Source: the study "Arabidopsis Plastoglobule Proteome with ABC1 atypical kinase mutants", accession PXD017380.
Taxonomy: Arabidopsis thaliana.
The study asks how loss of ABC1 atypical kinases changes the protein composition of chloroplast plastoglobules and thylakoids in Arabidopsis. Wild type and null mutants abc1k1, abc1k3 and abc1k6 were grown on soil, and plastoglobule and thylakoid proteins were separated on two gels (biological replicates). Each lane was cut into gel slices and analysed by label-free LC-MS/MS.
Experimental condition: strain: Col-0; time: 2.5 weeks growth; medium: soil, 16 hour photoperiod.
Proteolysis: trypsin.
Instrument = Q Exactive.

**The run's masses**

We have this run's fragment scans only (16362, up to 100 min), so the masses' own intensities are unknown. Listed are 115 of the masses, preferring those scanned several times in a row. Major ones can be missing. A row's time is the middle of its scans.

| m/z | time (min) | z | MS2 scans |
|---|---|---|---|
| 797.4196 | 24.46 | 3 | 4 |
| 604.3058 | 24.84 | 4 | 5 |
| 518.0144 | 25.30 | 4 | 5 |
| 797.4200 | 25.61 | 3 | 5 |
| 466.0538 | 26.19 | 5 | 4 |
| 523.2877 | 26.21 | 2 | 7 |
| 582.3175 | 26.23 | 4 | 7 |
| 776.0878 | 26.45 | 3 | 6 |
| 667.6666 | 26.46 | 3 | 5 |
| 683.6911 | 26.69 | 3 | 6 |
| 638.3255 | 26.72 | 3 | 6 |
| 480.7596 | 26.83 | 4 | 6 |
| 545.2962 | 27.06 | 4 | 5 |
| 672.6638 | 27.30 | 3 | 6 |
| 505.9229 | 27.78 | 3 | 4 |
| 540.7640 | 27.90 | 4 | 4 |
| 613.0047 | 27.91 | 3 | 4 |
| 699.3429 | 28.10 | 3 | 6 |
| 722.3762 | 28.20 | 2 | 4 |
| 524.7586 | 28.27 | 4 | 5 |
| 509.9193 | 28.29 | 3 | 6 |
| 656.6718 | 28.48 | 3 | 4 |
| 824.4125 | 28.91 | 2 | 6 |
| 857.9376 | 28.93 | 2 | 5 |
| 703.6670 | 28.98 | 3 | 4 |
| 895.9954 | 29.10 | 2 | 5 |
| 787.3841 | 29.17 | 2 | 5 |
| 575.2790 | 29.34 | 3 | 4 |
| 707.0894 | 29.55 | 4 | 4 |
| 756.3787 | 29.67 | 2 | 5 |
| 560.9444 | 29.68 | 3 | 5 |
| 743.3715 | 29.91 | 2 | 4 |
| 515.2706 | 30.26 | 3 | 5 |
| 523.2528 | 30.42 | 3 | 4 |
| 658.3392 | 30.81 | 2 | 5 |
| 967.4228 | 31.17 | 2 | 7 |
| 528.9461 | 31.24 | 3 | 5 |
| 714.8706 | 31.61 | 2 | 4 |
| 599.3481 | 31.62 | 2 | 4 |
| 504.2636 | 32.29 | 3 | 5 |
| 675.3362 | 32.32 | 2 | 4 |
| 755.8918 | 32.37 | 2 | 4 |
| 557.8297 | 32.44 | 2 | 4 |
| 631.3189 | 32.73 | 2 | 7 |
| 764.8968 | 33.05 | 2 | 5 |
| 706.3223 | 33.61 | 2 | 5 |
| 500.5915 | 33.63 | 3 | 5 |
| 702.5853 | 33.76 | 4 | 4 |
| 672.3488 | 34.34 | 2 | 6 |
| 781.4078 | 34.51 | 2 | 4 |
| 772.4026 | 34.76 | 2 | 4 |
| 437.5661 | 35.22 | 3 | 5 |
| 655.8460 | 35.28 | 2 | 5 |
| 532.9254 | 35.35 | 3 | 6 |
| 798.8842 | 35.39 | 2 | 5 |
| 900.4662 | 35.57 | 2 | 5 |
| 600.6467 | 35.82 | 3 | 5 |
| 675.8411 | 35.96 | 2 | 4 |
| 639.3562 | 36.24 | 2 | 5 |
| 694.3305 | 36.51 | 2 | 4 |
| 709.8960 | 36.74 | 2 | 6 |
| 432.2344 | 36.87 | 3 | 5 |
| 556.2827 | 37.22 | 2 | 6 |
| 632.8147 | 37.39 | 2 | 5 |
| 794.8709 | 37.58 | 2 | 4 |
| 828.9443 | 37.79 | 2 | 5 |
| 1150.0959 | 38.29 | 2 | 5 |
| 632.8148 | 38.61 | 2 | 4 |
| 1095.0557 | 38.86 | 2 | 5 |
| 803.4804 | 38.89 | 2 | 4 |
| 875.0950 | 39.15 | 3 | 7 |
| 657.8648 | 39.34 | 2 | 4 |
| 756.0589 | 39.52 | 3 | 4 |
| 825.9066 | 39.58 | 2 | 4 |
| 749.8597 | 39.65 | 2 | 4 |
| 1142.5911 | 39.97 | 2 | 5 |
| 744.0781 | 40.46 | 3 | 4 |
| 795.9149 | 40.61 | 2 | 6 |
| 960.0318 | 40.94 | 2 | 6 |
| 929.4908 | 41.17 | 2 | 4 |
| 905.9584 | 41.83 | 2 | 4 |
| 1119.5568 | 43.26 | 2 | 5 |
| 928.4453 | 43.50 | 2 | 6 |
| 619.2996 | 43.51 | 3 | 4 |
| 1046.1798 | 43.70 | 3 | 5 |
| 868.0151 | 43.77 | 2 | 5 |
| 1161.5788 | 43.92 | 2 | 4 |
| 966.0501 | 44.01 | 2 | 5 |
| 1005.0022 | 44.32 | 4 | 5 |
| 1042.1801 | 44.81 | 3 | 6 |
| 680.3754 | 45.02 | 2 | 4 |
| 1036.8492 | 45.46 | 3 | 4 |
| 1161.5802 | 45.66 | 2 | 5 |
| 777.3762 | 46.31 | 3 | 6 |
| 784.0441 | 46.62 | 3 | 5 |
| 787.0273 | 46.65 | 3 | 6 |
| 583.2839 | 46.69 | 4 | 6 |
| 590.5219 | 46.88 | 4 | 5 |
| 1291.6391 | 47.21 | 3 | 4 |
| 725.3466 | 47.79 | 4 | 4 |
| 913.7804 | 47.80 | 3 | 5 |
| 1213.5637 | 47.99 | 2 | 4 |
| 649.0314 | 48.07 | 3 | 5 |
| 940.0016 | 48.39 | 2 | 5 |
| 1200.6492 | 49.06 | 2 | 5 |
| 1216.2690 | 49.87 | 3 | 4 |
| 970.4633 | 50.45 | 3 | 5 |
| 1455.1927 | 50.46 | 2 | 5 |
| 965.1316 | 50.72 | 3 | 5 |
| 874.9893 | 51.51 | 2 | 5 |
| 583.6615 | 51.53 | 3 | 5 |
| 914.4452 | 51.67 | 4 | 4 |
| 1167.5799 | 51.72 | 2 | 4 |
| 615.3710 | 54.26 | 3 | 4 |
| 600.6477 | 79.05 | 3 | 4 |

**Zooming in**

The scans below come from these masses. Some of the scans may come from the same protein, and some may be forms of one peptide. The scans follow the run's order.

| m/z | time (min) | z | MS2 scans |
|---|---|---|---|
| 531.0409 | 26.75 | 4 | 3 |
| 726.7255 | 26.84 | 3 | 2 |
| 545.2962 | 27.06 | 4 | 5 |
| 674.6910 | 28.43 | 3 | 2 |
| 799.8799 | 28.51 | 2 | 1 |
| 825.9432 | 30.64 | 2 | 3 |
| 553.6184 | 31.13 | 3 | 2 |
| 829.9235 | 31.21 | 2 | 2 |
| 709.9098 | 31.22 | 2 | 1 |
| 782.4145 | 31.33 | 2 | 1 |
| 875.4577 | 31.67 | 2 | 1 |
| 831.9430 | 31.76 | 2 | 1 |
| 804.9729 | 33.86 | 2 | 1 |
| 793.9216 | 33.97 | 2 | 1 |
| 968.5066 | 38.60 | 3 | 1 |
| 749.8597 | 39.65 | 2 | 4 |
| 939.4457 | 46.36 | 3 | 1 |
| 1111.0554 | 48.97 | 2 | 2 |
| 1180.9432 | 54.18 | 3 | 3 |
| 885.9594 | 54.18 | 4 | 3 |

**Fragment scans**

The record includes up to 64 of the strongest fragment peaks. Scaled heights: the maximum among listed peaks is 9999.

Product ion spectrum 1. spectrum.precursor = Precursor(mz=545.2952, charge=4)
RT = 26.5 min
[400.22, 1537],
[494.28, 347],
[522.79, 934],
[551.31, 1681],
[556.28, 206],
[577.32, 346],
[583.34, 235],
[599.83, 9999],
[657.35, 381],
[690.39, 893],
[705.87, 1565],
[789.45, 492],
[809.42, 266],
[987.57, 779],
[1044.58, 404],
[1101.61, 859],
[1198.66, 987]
Top hit: LVAAIDGQPDPGGPTVKDSK(+57.02)R
Certainty: outside chance
Lower-ranked matches: LVAAIDGQPDPGGPTVK(+57.02)DSKR (outside chance)
Same sequence; the site is what is uncertain.
Explained peaks, taking the likeliest candidate:
400.22: y(11)^3+
494.28: y(8)^2+
522.79: y(9)^2+
551.31: y(10)^2+
583.34: b(6)
599.83: y(11)^2+
657.35: y(12)^2+
690.39: y(5)
705.87: y(13)^2+
789.45: y(6)
987.57: y(8)
1044.58: y(9)
1101.61: y(10)
1198.66: y(11)

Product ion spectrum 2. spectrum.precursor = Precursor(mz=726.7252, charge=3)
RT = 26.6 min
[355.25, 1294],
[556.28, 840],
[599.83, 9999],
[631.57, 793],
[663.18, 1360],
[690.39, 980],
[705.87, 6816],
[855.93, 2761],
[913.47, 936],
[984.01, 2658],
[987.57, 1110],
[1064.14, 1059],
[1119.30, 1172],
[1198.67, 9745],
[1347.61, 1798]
Top hit: LVAAIDGQPDPGGPTVKDSK(+57.02)R
Certainty: outside chance
Lower-ranked matches: LVAAIDGQPDPGGPTVK(+57.02)DSKR (outside chance)
Same sequence; the site is what is uncertain.
Explained peaks, taking the likeliest candidate:
599.83: y(11)^2+
690.39: y(5)
705.87: y(13)^2+
855.93: y(16)^2+
987.57: y(8)
1198.67: y(11)

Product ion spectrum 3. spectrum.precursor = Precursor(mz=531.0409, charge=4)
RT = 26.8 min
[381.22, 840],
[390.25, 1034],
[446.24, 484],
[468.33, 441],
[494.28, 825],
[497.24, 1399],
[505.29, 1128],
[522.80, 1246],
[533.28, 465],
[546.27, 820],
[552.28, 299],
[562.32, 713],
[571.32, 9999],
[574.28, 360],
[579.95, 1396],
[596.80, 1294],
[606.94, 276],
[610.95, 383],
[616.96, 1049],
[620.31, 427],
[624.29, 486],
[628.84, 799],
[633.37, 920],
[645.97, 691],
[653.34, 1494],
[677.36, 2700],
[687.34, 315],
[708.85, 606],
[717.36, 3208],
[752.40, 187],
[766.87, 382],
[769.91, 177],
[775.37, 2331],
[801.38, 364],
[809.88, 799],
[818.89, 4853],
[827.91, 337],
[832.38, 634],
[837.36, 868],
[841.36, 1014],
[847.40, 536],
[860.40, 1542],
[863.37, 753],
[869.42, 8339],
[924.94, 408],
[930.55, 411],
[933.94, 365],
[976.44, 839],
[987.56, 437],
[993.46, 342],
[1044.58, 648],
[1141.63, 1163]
Top hit: LVAAIDGQPDPGGPTVKDSKR
Certainty: probable
Lower-ranked matches: none
Explained peaks:
381.22: y(11)^3+
390.25: y(3)
468.33: b(5)
494.28: y(9)^2+
522.80: y(10)^2+
562.32: y(11)-18^2+
571.32: y(11)^2+
620.31: y(12)-17^2+
628.84: y(12)^2+
633.37: y(5)
677.36: y(13)^2+
769.91: y(15)^2+
818.89: y(16)-17^2+
930.55: y(8)
987.56: y(9)
1044.58: y(10)
1141.63: y(11)

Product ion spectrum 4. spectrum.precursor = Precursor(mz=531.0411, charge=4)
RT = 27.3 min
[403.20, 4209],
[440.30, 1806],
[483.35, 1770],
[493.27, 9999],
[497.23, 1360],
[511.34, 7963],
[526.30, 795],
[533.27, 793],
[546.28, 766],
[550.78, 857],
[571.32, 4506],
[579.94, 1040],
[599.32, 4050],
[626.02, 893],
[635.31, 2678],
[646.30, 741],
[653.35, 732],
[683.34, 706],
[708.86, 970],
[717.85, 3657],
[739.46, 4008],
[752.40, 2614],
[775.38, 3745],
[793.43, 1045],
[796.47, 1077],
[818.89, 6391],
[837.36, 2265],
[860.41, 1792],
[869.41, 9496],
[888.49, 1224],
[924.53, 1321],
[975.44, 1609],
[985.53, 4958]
Top hit: RLVAAIDGQPDPGGPTVKDSK
Certainty: probable
Lower-ranked matches: none
Explained peaks:
440.30: b(4)
493.27: y(10)^2+
511.34: b(5)
550.78: y(11)^2+
599.32: y(12)^2+
683.34: y(14)-17^2+
739.46: b(7)
796.47: b(8)
888.49: y(9)
924.53: b(9)
985.53: y(10)

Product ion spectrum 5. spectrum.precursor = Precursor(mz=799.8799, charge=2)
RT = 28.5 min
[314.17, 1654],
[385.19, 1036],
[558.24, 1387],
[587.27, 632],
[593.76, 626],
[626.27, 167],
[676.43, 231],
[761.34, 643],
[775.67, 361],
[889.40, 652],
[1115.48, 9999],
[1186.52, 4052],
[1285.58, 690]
Top hit: VDVVAPEQC(+71.04)PEEGR
Certainty: uncertain
Lower-ranked matches: none
Explained peaks:
314.17: b(3)
558.24: y(9)^2+
587.27: y(5)
593.76: y(10)^2+
889.40: y(7)
1115.48: y(9)
1186.52: y(10)
1285.58: y(11)

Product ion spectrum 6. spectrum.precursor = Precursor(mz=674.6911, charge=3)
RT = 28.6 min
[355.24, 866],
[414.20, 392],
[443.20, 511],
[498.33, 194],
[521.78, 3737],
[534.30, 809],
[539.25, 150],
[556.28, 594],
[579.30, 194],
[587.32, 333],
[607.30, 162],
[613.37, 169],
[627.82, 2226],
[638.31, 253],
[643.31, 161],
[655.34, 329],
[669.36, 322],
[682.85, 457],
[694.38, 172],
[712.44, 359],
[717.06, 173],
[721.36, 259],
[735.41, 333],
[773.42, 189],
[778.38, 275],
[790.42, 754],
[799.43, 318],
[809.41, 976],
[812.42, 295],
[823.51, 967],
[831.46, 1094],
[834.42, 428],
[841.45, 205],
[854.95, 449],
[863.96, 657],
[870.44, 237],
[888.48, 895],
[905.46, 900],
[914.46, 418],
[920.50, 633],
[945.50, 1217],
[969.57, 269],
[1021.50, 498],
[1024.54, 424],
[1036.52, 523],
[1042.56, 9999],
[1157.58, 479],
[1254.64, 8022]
Top hit: LVAAIDGQPDPGGPTVK(+57.02)DSK
Certainty: outside chance
Lower-ranked matches: none
Explained peaks:
355.24: b(4)
414.20: IDGQ internal
521.78: y(10)^2+
579.30: y(11)^2+
627.82: y(12)^2+
831.46: y(7)
834.42: y(16)^2+
888.48: y(8)
905.46: y(18)^2+
945.50: y(9)
1024.54: y(10)-18
1042.56: y(10)
1157.58: y(11)
1254.64: y(12)

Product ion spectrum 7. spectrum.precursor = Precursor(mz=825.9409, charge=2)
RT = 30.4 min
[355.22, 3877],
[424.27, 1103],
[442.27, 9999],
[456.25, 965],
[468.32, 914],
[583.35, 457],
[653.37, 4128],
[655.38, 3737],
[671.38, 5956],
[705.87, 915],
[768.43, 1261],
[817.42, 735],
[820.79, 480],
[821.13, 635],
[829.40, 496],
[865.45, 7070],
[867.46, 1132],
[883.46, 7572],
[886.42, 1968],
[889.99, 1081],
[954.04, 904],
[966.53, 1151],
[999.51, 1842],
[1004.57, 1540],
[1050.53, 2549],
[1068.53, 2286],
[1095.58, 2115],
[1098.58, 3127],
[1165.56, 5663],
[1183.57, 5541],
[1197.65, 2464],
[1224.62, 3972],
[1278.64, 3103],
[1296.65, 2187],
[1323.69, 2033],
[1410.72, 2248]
Top hit: LVAAIDGQPDP(+15.99)GGPTVK
Certainty: outside chance
Lower-ranked matches: none
Explained peaks:
468.32: b(5)
583.35: b(6)
653.37: y(7)-18
671.38: y(7)
768.43: b(8)
865.45: y(9)-18
883.46: y(9)
1050.53: y(11)-18
1068.53: y(11)
1165.56: y(12)-18
1183.57: y(12)
1278.64: y(13)-18
1296.65: y(13)

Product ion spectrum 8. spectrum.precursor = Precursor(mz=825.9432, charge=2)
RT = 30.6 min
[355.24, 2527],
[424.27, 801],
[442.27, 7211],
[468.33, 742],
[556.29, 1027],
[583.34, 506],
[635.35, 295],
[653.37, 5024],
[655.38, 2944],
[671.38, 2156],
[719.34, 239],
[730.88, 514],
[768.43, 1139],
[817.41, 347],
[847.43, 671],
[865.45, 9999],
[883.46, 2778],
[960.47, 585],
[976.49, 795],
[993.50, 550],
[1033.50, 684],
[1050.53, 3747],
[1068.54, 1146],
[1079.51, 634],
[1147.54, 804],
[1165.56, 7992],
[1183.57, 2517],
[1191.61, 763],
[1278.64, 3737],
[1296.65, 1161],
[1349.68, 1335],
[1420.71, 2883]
Top hit: LVAAIDGQPDP(+15.99)GGPTVK
Certainty: outside chance
Lower-ranked matches: LVAAIDGQPDPGGP(+15.99)TVK (outside chance)
Same sequence; the site is what is uncertain.
Explained peaks, taking the likeliest candidate:
355.24: b(4)
583.34: b(6)
653.37: y(7)-18
671.38: y(7)
768.43: b(8)
865.45: y(9)-18
883.46: y(9)
993.50: y(10)-18
1050.53: y(11)-18
1068.54: y(11)
1165.56: y(12)-18
1183.57: y(12)
1278.64: y(13)-18
1296.65: y(13)
1349.68: y(14)-18
1420.71: y(15)-18

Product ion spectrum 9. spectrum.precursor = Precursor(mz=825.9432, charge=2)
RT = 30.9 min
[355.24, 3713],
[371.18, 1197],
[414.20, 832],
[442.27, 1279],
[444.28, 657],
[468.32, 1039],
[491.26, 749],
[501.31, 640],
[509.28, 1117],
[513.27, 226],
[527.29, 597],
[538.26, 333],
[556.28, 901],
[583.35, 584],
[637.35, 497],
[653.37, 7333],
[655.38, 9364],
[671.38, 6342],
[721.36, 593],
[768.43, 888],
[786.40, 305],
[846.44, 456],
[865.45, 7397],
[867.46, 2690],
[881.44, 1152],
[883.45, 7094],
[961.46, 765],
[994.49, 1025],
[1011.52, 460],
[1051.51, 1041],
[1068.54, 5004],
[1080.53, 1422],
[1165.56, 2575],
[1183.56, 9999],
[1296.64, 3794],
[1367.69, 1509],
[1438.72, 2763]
Top hit: LVAAIDGQPDP(+15.99)GGPTVK
Certainty: favoured
Lower-ranked matches: none
Explained peaks:
355.24: b(4)
414.20: IDGQ internal
444.28: y(4)
468.32: b(5)
583.35: b(6)
653.37: y(7)-18
671.38: y(7)
768.43: b(8)
786.40: y(8)
865.45: y(9)-18
883.45: y(9)
994.49: y(10)-17
1011.52: y(10)
1051.51: y(11)-17
1068.54: y(11)
1165.56: y(12)-18
1183.56: y(12)
1296.64: y(13)
1367.69: y(14)
1438.72: y(15)

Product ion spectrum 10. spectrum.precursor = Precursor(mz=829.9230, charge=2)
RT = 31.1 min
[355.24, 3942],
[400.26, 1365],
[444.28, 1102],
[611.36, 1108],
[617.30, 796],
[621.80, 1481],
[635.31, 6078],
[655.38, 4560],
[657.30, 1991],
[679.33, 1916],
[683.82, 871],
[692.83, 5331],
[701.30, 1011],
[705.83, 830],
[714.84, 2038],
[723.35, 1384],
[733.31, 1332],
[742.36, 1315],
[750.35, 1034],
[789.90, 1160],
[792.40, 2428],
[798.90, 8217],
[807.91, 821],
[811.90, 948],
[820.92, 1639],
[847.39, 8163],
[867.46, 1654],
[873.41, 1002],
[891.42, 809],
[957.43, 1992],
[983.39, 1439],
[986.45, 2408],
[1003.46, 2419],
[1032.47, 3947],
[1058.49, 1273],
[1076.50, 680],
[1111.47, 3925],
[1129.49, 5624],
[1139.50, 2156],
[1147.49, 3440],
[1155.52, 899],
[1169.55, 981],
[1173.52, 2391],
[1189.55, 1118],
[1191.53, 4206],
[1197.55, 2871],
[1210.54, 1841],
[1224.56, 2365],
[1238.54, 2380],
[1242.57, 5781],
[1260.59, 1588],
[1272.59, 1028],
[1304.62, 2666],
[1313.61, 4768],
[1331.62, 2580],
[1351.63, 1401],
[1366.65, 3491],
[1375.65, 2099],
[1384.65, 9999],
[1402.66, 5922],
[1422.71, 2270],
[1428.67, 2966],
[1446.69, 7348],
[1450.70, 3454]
Top hit: LVAAIDGQPDPGGPTVK + an aluminium ion in place of three protons (+23.958 Da) (site open)
Certainty: probable
Lower-ranked matches: none
Explained peaks:
444.28: y(4)
655.38: y(7)
679.33: y(14)-18^2+
714.84: y(15)-18^2+
820.92: p-18^2+
873.41: y(9)-18
891.42: y(9)
986.45: b(10)-18
1058.49: y(11)-18
1076.50: y(11)
1173.52: y(12)-18
1191.53: y(12)
1197.55: b(13)-18
1304.62: y(13)
1375.65: y(14)
1428.67: y(15)-18
1446.69: y(15)

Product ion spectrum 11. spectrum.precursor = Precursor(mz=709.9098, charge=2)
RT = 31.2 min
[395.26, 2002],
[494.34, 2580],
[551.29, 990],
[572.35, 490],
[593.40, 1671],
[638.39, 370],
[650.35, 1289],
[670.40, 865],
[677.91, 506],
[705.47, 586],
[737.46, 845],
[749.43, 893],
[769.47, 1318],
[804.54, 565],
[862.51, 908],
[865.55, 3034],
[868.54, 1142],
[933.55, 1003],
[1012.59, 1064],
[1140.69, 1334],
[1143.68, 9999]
Top hit: M(+15.99)KPLALVVGSKPY
Certainty: secure
Lower-ranked matches: none
Explained peaks:
494.34: PLALV internal
551.29: y(5)
572.35: y(11)^2+
593.40: PLALVV internal
650.35: y(6)
670.40: b(6)
677.91: p-64^2+
705.47: b(7)-64
749.43: y(7)
769.47: b(7)
804.54: b(8)-64
862.51: y(8)
868.54: b(8)
933.55: y(9)
1012.59: b(10)
1140.69: b(11)
1143.68: y(11)

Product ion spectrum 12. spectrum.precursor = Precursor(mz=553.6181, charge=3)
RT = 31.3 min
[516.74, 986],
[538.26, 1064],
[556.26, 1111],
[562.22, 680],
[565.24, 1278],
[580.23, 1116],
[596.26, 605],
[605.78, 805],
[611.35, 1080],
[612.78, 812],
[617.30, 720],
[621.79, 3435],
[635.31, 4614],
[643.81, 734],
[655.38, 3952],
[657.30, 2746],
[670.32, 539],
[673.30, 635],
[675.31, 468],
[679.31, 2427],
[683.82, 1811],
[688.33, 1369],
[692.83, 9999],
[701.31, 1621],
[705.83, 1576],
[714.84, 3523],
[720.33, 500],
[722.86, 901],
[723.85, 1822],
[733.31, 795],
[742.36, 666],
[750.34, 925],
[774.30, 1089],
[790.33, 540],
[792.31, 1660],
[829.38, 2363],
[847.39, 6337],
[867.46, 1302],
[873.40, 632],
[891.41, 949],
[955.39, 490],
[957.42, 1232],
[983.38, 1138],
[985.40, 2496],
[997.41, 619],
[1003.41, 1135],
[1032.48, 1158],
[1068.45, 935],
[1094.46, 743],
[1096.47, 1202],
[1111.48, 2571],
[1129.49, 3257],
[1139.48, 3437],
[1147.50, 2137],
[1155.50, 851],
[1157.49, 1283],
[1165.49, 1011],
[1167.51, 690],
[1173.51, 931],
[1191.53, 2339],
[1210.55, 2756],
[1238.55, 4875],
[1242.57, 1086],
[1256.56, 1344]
Top hit: LVAAIDGQPDPGGPTVK + an aluminium ion in place of three protons (+23.958 Da) (site open)
Certainty: uncertain
Lower-ranked matches: none
Explained peaks:
596.26: y(12)^2+
643.81: y(13)-18^2+
655.38: y(7)
688.33: y(14)^2+
714.84: y(15)-18^2+
723.85: y(15)^2+
867.46: y(9)
1173.51: y(12)-18
1191.53: y(12)

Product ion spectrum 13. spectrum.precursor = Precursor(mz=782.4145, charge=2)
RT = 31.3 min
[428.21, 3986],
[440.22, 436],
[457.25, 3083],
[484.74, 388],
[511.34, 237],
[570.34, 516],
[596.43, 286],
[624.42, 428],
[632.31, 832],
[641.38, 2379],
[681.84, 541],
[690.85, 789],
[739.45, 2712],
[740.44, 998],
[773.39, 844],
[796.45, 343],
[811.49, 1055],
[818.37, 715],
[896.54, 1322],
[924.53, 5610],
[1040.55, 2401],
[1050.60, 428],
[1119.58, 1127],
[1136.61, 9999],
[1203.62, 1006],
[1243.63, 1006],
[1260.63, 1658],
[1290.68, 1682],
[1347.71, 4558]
Against scan 4, this peptide measures about 557.32 Da lighter. Recurring here: scan 4's b(5), b(7) and b(9). Shifted by that mass: scan 4's y(10) to 428.21 (y(5) here).
Top hit: RLVAAIDGQPDPGGPT
Certainty: probable
Lower-ranked matches: none
Explained peaks:
428.21: y(5)
511.34: b(5)
596.43: a(6)
624.42: b(6)
739.45: b(7)
896.54: a(9)
924.53: b(9)
1119.58: b(11)-17
1136.61: b(11)
1290.68: b(13)
1347.71: b(14)

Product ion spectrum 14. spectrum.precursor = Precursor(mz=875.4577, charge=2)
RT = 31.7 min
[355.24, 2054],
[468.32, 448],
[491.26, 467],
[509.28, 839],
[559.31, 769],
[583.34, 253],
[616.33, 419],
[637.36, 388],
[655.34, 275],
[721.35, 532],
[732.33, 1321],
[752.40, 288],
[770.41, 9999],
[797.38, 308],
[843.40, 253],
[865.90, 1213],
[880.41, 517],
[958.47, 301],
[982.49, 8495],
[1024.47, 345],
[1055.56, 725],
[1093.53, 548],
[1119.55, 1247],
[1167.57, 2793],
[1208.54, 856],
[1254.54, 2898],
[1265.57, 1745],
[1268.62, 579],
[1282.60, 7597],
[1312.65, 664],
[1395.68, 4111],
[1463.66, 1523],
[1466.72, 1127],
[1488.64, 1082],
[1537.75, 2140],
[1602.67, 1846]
Against scan 3, this peptide measures about 371.23 Da lighter. Shared peaks include that scan's b(5). Shifted by that mass: scan 3's y(8) to 559.31 (y(5) here), y(9) to 616.33 (y(6) here), y(11) to 770.41 (y(8) here).
Top hit: LVAAIDGQPDPGGPTVKD
Certainty: secure
Lower-ranked matches: none
Explained peaks:
355.24: b(4)
468.32: b(5)
559.31: y(5)
583.34: b(6)
616.33: y(6)
655.34: y(7)-18
752.40: y(8)-18
770.41: y(8)
982.49: y(10)
1093.53: y(11)-17
1167.57: y(12)
1265.57: y(13)-17
1282.60: y(13)
1395.68: y(14)
1466.72: y(15)
1537.75: y(16)

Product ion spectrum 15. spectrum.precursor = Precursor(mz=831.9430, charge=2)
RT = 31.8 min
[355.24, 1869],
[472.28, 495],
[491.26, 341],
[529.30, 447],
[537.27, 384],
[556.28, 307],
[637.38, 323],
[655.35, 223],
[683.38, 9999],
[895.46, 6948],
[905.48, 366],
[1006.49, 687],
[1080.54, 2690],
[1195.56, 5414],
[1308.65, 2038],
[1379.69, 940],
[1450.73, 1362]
Compared with scan 10, the neutral mass is about 4.04 Da heavier. Shifted by that mass: that scan's y(9) to 895.46, y(11) to 1080.54, y(12) to 1195.56, y(13) to 1308.65, y(14) to 1379.69.
Top hit: LVAAIDGQPDPGGPT(+27.99)VK
Certainty: probable
Lower-ranked matches: none
Explained peaks:
355.24: b(4)
472.28: y(4)
529.30: y(5)
537.27: PGGPT(+27.99)V internal
683.38: y(7)
895.46: y(9)
1006.49: y(10)-17
1080.54: y(11)
1195.56: y(12)
1308.65: y(13)
1379.69: y(14)
1450.73: y(15)

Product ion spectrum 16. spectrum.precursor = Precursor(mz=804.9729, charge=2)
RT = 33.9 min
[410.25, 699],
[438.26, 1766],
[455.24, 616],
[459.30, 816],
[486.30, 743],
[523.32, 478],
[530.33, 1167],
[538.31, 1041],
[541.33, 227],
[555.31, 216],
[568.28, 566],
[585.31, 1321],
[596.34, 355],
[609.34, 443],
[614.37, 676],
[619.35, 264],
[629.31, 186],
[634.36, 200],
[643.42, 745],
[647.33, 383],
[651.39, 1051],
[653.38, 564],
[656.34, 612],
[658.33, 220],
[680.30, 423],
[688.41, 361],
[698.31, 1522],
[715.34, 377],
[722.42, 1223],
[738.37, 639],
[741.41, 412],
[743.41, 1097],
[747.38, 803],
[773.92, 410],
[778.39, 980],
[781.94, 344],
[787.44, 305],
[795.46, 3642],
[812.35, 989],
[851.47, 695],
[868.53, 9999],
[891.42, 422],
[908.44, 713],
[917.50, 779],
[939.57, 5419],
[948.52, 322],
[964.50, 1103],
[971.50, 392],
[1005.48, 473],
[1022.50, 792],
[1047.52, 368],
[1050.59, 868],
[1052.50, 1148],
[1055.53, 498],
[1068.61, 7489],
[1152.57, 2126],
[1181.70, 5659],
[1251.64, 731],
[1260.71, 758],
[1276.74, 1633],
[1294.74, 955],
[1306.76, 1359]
Top hit: IQSVIEAGVVPRLVE
Certainty: favoured
Lower-ranked matches: none
Explained peaks:
523.32: b(5)-18
541.33: b(5)
596.34: y(5)-17
741.41: b(7)
868.53: y(8)
939.57: y(9)
1050.59: y(10)-18
1068.61: y(10)
1181.70: y(11)

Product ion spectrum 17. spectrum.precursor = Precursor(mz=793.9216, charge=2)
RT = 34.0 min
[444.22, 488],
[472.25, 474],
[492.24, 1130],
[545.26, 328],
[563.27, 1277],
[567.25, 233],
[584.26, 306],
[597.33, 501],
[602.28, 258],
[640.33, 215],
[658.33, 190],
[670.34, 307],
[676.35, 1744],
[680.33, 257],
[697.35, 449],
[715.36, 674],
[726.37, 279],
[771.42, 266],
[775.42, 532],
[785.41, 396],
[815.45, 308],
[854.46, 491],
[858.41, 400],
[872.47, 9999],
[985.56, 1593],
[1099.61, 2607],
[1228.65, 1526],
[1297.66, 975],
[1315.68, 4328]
Top hit: ATVSENLPVLATDEK
Certainty: secure
Lower-ranked matches: none
Explained peaks:
492.24: y(4)
545.26: y(5)-18
563.27: y(5)
584.26: b(6)-18
597.33: PVLATD internal
602.28: b(6)
658.33: y(12)^2+
676.35: y(6)
697.35: b(7)-18
715.36: b(7)
775.42: y(7)
785.41: p-17^2+
854.46: y(8)-18
872.47: y(8)
985.56: y(9)
1099.61: y(10)
1228.65: y(11)
1297.66: y(12)-18
1315.68: y(12)

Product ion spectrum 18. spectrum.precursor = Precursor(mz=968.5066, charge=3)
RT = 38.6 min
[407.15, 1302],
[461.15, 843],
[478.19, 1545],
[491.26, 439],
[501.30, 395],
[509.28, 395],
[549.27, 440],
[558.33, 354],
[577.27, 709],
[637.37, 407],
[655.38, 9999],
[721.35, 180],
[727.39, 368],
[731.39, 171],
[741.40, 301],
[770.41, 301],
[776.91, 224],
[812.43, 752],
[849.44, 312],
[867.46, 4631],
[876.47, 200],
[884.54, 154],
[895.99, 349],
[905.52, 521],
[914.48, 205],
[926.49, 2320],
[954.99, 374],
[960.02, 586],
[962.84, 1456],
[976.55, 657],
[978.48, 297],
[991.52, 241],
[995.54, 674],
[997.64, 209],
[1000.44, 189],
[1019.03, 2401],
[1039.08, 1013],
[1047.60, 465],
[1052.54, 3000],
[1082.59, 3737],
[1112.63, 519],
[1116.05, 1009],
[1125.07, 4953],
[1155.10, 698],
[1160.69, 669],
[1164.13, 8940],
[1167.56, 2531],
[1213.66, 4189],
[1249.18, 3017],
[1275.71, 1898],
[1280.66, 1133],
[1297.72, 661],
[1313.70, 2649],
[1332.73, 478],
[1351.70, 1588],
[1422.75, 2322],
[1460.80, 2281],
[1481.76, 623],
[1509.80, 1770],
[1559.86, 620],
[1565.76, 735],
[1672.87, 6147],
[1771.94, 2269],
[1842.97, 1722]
Top hit: YNEAVYSSAKRLVAAIDGQPDPGGPTVK
Certainty: secure
Lower-ranked matches: none
Explained peaks:
501.30: y(5)
509.28: PGGPTV internal
549.27: a(5)
558.33: y(6)
577.27: b(5)
637.37: y(7)-18
655.38: y(7)
741.40: b(13)^2+
770.41: y(8)
776.91: b(14)^2+
812.43: b(15)^2+
849.44: y(9)-18
867.46: y(9)
895.99: y(18)^2+
926.49: b(17)^2+
954.99: b(18)^2+
962.84: p-17^3+
978.48: y(10)-17
1019.03: b(19)^2+
1039.08: y(21)^2+
1052.54: y(11)
1082.59: y(22)^2+
1116.05: b(21)-18^2+
1125.07: b(21)^2+
1164.13: y(23)^2+
1167.56: y(12)
1213.66: y(24)^2+
1249.18: y(25)^2+
1280.66: y(13)
1313.70: y(26)^2+
1351.70: y(14)
1422.75: y(15)

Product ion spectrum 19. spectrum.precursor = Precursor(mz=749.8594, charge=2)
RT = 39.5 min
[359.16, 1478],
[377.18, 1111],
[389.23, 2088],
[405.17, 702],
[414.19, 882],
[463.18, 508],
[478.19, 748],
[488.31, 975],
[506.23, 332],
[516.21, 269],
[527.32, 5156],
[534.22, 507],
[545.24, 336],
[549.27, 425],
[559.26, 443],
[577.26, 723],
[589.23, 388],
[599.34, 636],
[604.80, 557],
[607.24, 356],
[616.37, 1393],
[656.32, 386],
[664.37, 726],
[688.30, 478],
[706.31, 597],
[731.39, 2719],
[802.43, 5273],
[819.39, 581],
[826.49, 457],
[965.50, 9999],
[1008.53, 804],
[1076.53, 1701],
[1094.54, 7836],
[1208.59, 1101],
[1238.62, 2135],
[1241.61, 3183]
Top hit: ADAFEYADQVLEK
Certainty: secure
Lower-ranked matches: none
Explained peaks:
463.18: DAFE internal
488.31: y(4)
506.23: a(5)
516.21: b(5)-18
534.22: b(5)
599.34: y(5)-17
616.37: y(5)
731.39: y(6)
802.43: y(7)
965.50: y(8)
1076.53: y(9)-18
1094.54: y(9)
1241.61: y(10)

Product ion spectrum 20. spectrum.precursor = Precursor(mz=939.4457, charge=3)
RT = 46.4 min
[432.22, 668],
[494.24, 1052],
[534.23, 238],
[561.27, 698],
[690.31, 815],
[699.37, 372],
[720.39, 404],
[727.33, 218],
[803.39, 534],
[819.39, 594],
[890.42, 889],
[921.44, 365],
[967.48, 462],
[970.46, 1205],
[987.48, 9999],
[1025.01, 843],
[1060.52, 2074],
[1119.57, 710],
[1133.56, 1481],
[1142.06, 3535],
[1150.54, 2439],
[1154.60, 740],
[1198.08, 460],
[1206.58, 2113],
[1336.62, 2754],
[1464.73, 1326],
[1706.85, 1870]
Top hit: ADAFEYADQVLEKWYPSIEEGNNK
Certainty: secure
Lower-ranked matches: none
Explained peaks:
432.22: y(4)
494.24: y(9)^2+
534.23: b(5)
561.27: y(5)
690.31: y(6)
803.39: y(7)
890.42: y(8)
967.48: y(16)^2+
970.46: y(9)-17
987.48: y(9)
1025.01: y(17)^2+
1060.52: y(18)^2+
1142.06: y(19)^2+
1150.54: y(10)
1198.08: y(20)-17^2+
1206.58: y(20)^2+
1336.62: y(11)
1464.73: y(12)
1706.85: y(14)

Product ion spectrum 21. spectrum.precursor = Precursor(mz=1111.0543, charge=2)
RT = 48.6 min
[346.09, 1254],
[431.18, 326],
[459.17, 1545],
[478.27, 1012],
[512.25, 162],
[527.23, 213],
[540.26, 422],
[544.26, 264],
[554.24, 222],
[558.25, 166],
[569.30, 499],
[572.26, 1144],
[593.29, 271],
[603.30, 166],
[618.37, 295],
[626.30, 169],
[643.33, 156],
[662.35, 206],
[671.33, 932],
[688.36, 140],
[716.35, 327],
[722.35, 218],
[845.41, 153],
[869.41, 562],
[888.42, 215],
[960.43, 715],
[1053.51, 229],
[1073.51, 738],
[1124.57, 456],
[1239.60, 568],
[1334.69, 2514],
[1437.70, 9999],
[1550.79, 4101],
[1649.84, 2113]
Top hit: DDDLLVLPTDAALFEDPSFK
Certainty: secure
Lower-ranked matches: none
Explained peaks:
346.09: b(3)
431.18: a(4)
459.17: b(4)
478.27: y(4)
544.26: a(5)
554.24: b(5)-18
569.30: PTDAAL internal
572.26: b(5)
593.29: y(5)
671.33: b(6)
722.35: y(6)
869.41: y(7)
1053.51: y(9)
1124.57: y(10)
1239.60: b(12)
1334.69: b(13)-18
1437.70: y(13)
1550.79: y(14)
1649.84: y(15)

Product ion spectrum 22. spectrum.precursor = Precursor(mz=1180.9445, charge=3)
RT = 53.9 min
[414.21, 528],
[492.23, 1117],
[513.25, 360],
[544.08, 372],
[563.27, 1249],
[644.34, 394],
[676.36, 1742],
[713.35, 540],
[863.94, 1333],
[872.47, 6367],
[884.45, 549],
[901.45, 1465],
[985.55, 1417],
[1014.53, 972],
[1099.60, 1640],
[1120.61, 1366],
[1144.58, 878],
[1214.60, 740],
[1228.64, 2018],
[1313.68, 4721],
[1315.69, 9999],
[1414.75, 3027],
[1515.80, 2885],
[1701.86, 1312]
Against scan 17, the neutral mass is about 1953.98 Da heavier. The peaks in common include scan 17's y(4), y(5), y(6), y(8), y(9), y(10), y(11) and y(12).
Top hit: EGAITGGPAFIEAVGENILDATVSENLPVLATDEK
Certainty: probable
Lower-ranked matches: none
Explained peaks:
492.23: y(4)
563.27: y(5)
676.36: y(6)
872.47: y(8)
901.45: b(10)
985.55: y(9)
1014.53: b(11)
1099.60: y(10)
1214.60: b(13)
1228.64: y(11)
1313.68: b(14)
1315.69: y(12)
1414.75: y(13)
1515.80: y(14)
1701.86: y(16)

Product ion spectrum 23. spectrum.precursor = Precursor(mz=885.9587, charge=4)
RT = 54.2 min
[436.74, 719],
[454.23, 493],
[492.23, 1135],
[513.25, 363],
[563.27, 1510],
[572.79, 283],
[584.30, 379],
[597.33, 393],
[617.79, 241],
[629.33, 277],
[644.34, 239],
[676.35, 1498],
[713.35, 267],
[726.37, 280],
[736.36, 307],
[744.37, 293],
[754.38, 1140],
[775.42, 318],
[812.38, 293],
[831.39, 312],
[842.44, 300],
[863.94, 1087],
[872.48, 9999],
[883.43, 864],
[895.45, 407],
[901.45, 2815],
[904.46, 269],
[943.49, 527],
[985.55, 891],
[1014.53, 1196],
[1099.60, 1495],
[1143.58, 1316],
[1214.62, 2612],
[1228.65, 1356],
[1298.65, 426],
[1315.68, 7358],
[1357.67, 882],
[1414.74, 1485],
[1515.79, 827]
The same neutral mass as scan 22, in a different charge state and at about the same time. Recurring here: that scan's y(6), y(8), y(9), y(10), y(11), y(12), y(13) and y(14).
Top hit: EGAITGGPAFIEAVGENILDATVSENLPVLATDEK
Certainty: probable
Lower-ranked matches: none
Explained peaks:
436.74: y(8)^2+
454.23: b(5)-18
492.23: y(4)
563.27: y(5)
597.33: PVLATD internal
629.33: PAFIEA internal
676.35: y(6)
736.36: b(9)-18
754.38: b(9)
775.42: y(7)
872.48: y(8)
883.43: b(10)-18
901.45: b(10)
985.55: y(9)
1014.53: b(11)
1099.60: y(10)
1143.58: b(12)
1214.62: b(13)
1228.65: y(11)
1298.65: y(12)-17
1315.68: y(12)
1414.74: y(13)
1515.79: y(14)

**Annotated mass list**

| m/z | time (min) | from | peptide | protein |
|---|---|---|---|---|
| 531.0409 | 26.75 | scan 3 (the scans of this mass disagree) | LVAAIDGQPDPGGPTVKDSKR | At1g54780 |
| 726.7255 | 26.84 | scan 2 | LVAAIDGQPDPGGPTVKDSK(+57.02)R (only a guess) | At1g54780, if the peptide is right |
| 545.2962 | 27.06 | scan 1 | LVAAIDGQPDPGGPTVKDSK(+57.02)R (only a guess) | At1g54780, if the peptide is right |
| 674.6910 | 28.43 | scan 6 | LVAAIDGQPDPGGPTVK(+57.02)DSK (only a guess) | At1g54780, if the peptide is right |
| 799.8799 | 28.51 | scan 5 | VDVVAPEQC(+71.04)PEEGR (only a guess) | APXT, if the peptide is right |
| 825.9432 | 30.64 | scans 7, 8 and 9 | LVAAIDGQPDP(+15.99)GGPTVK (uncertain) | At1g54780, if the peptide is right |
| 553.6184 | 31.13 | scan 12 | LVAAIDGQPDPGGPTVK with an aluminium ion in place of three protons (+23.958 Da); the site is not settled (only a guess) | At1g54780, if the peptide is right |
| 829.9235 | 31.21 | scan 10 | LVAAIDGQPDPGGPTVK and an aluminium ion in place of three protons (+23.958 Da), position not fixed by the fragments | At1g54780 |
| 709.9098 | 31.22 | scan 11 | M(+15.99)KPLALVVGSKPY | FKBP17-2 |
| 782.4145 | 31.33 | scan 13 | RLVAAIDGQPDPGGPT | At1g54780 |
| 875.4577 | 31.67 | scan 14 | LVAAIDGQPDPGGPTVKD | At1g54780 |
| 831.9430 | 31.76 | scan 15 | LVAAIDGQPDPGGPT(+27.99)VK | At1g54780 |
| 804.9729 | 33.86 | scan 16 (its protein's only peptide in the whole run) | IQSVIEAGVVPRLVE (uncertain) | IMPA2 (or a close relative), if the peptide is right (rests on one peptide) |
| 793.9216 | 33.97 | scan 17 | ATVSENLPVLATDEK | At1g54780 |
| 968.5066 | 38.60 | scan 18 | YNEAVYSSAKRLVAAIDGQPDPGGPTVK | At1g54780 |
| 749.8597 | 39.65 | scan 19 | ADAFEYADQVLEK | At1g54780 |
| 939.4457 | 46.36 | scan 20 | ADAFEYADQVLEKWYPSIEEGNNK | At1g54780 |
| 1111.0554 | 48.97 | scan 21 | DDDLLVLPTDAALFEDPSFK | APXT |
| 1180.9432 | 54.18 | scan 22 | EGAITGGPAFIEAVGENILDATVSENLPVLATDEK | At1g54780 |
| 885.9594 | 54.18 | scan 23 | EGAITGGPAFIEAVGENILDATVSENLPVLATDEK | At1g54780 |

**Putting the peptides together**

- Scans 3, 4, 10, 13, 14, 15, 17, 18, 19, 20, 22 and 23: 10 peptides of UPF0603 protein At1g54780, chloroplastic (At1g54780, Q9ZVL6). These scans cover residues 142-165 and 176-242 of its 285 residues. Scans 1, 2, 6, 7, 8, 9 and 12 may belong here too.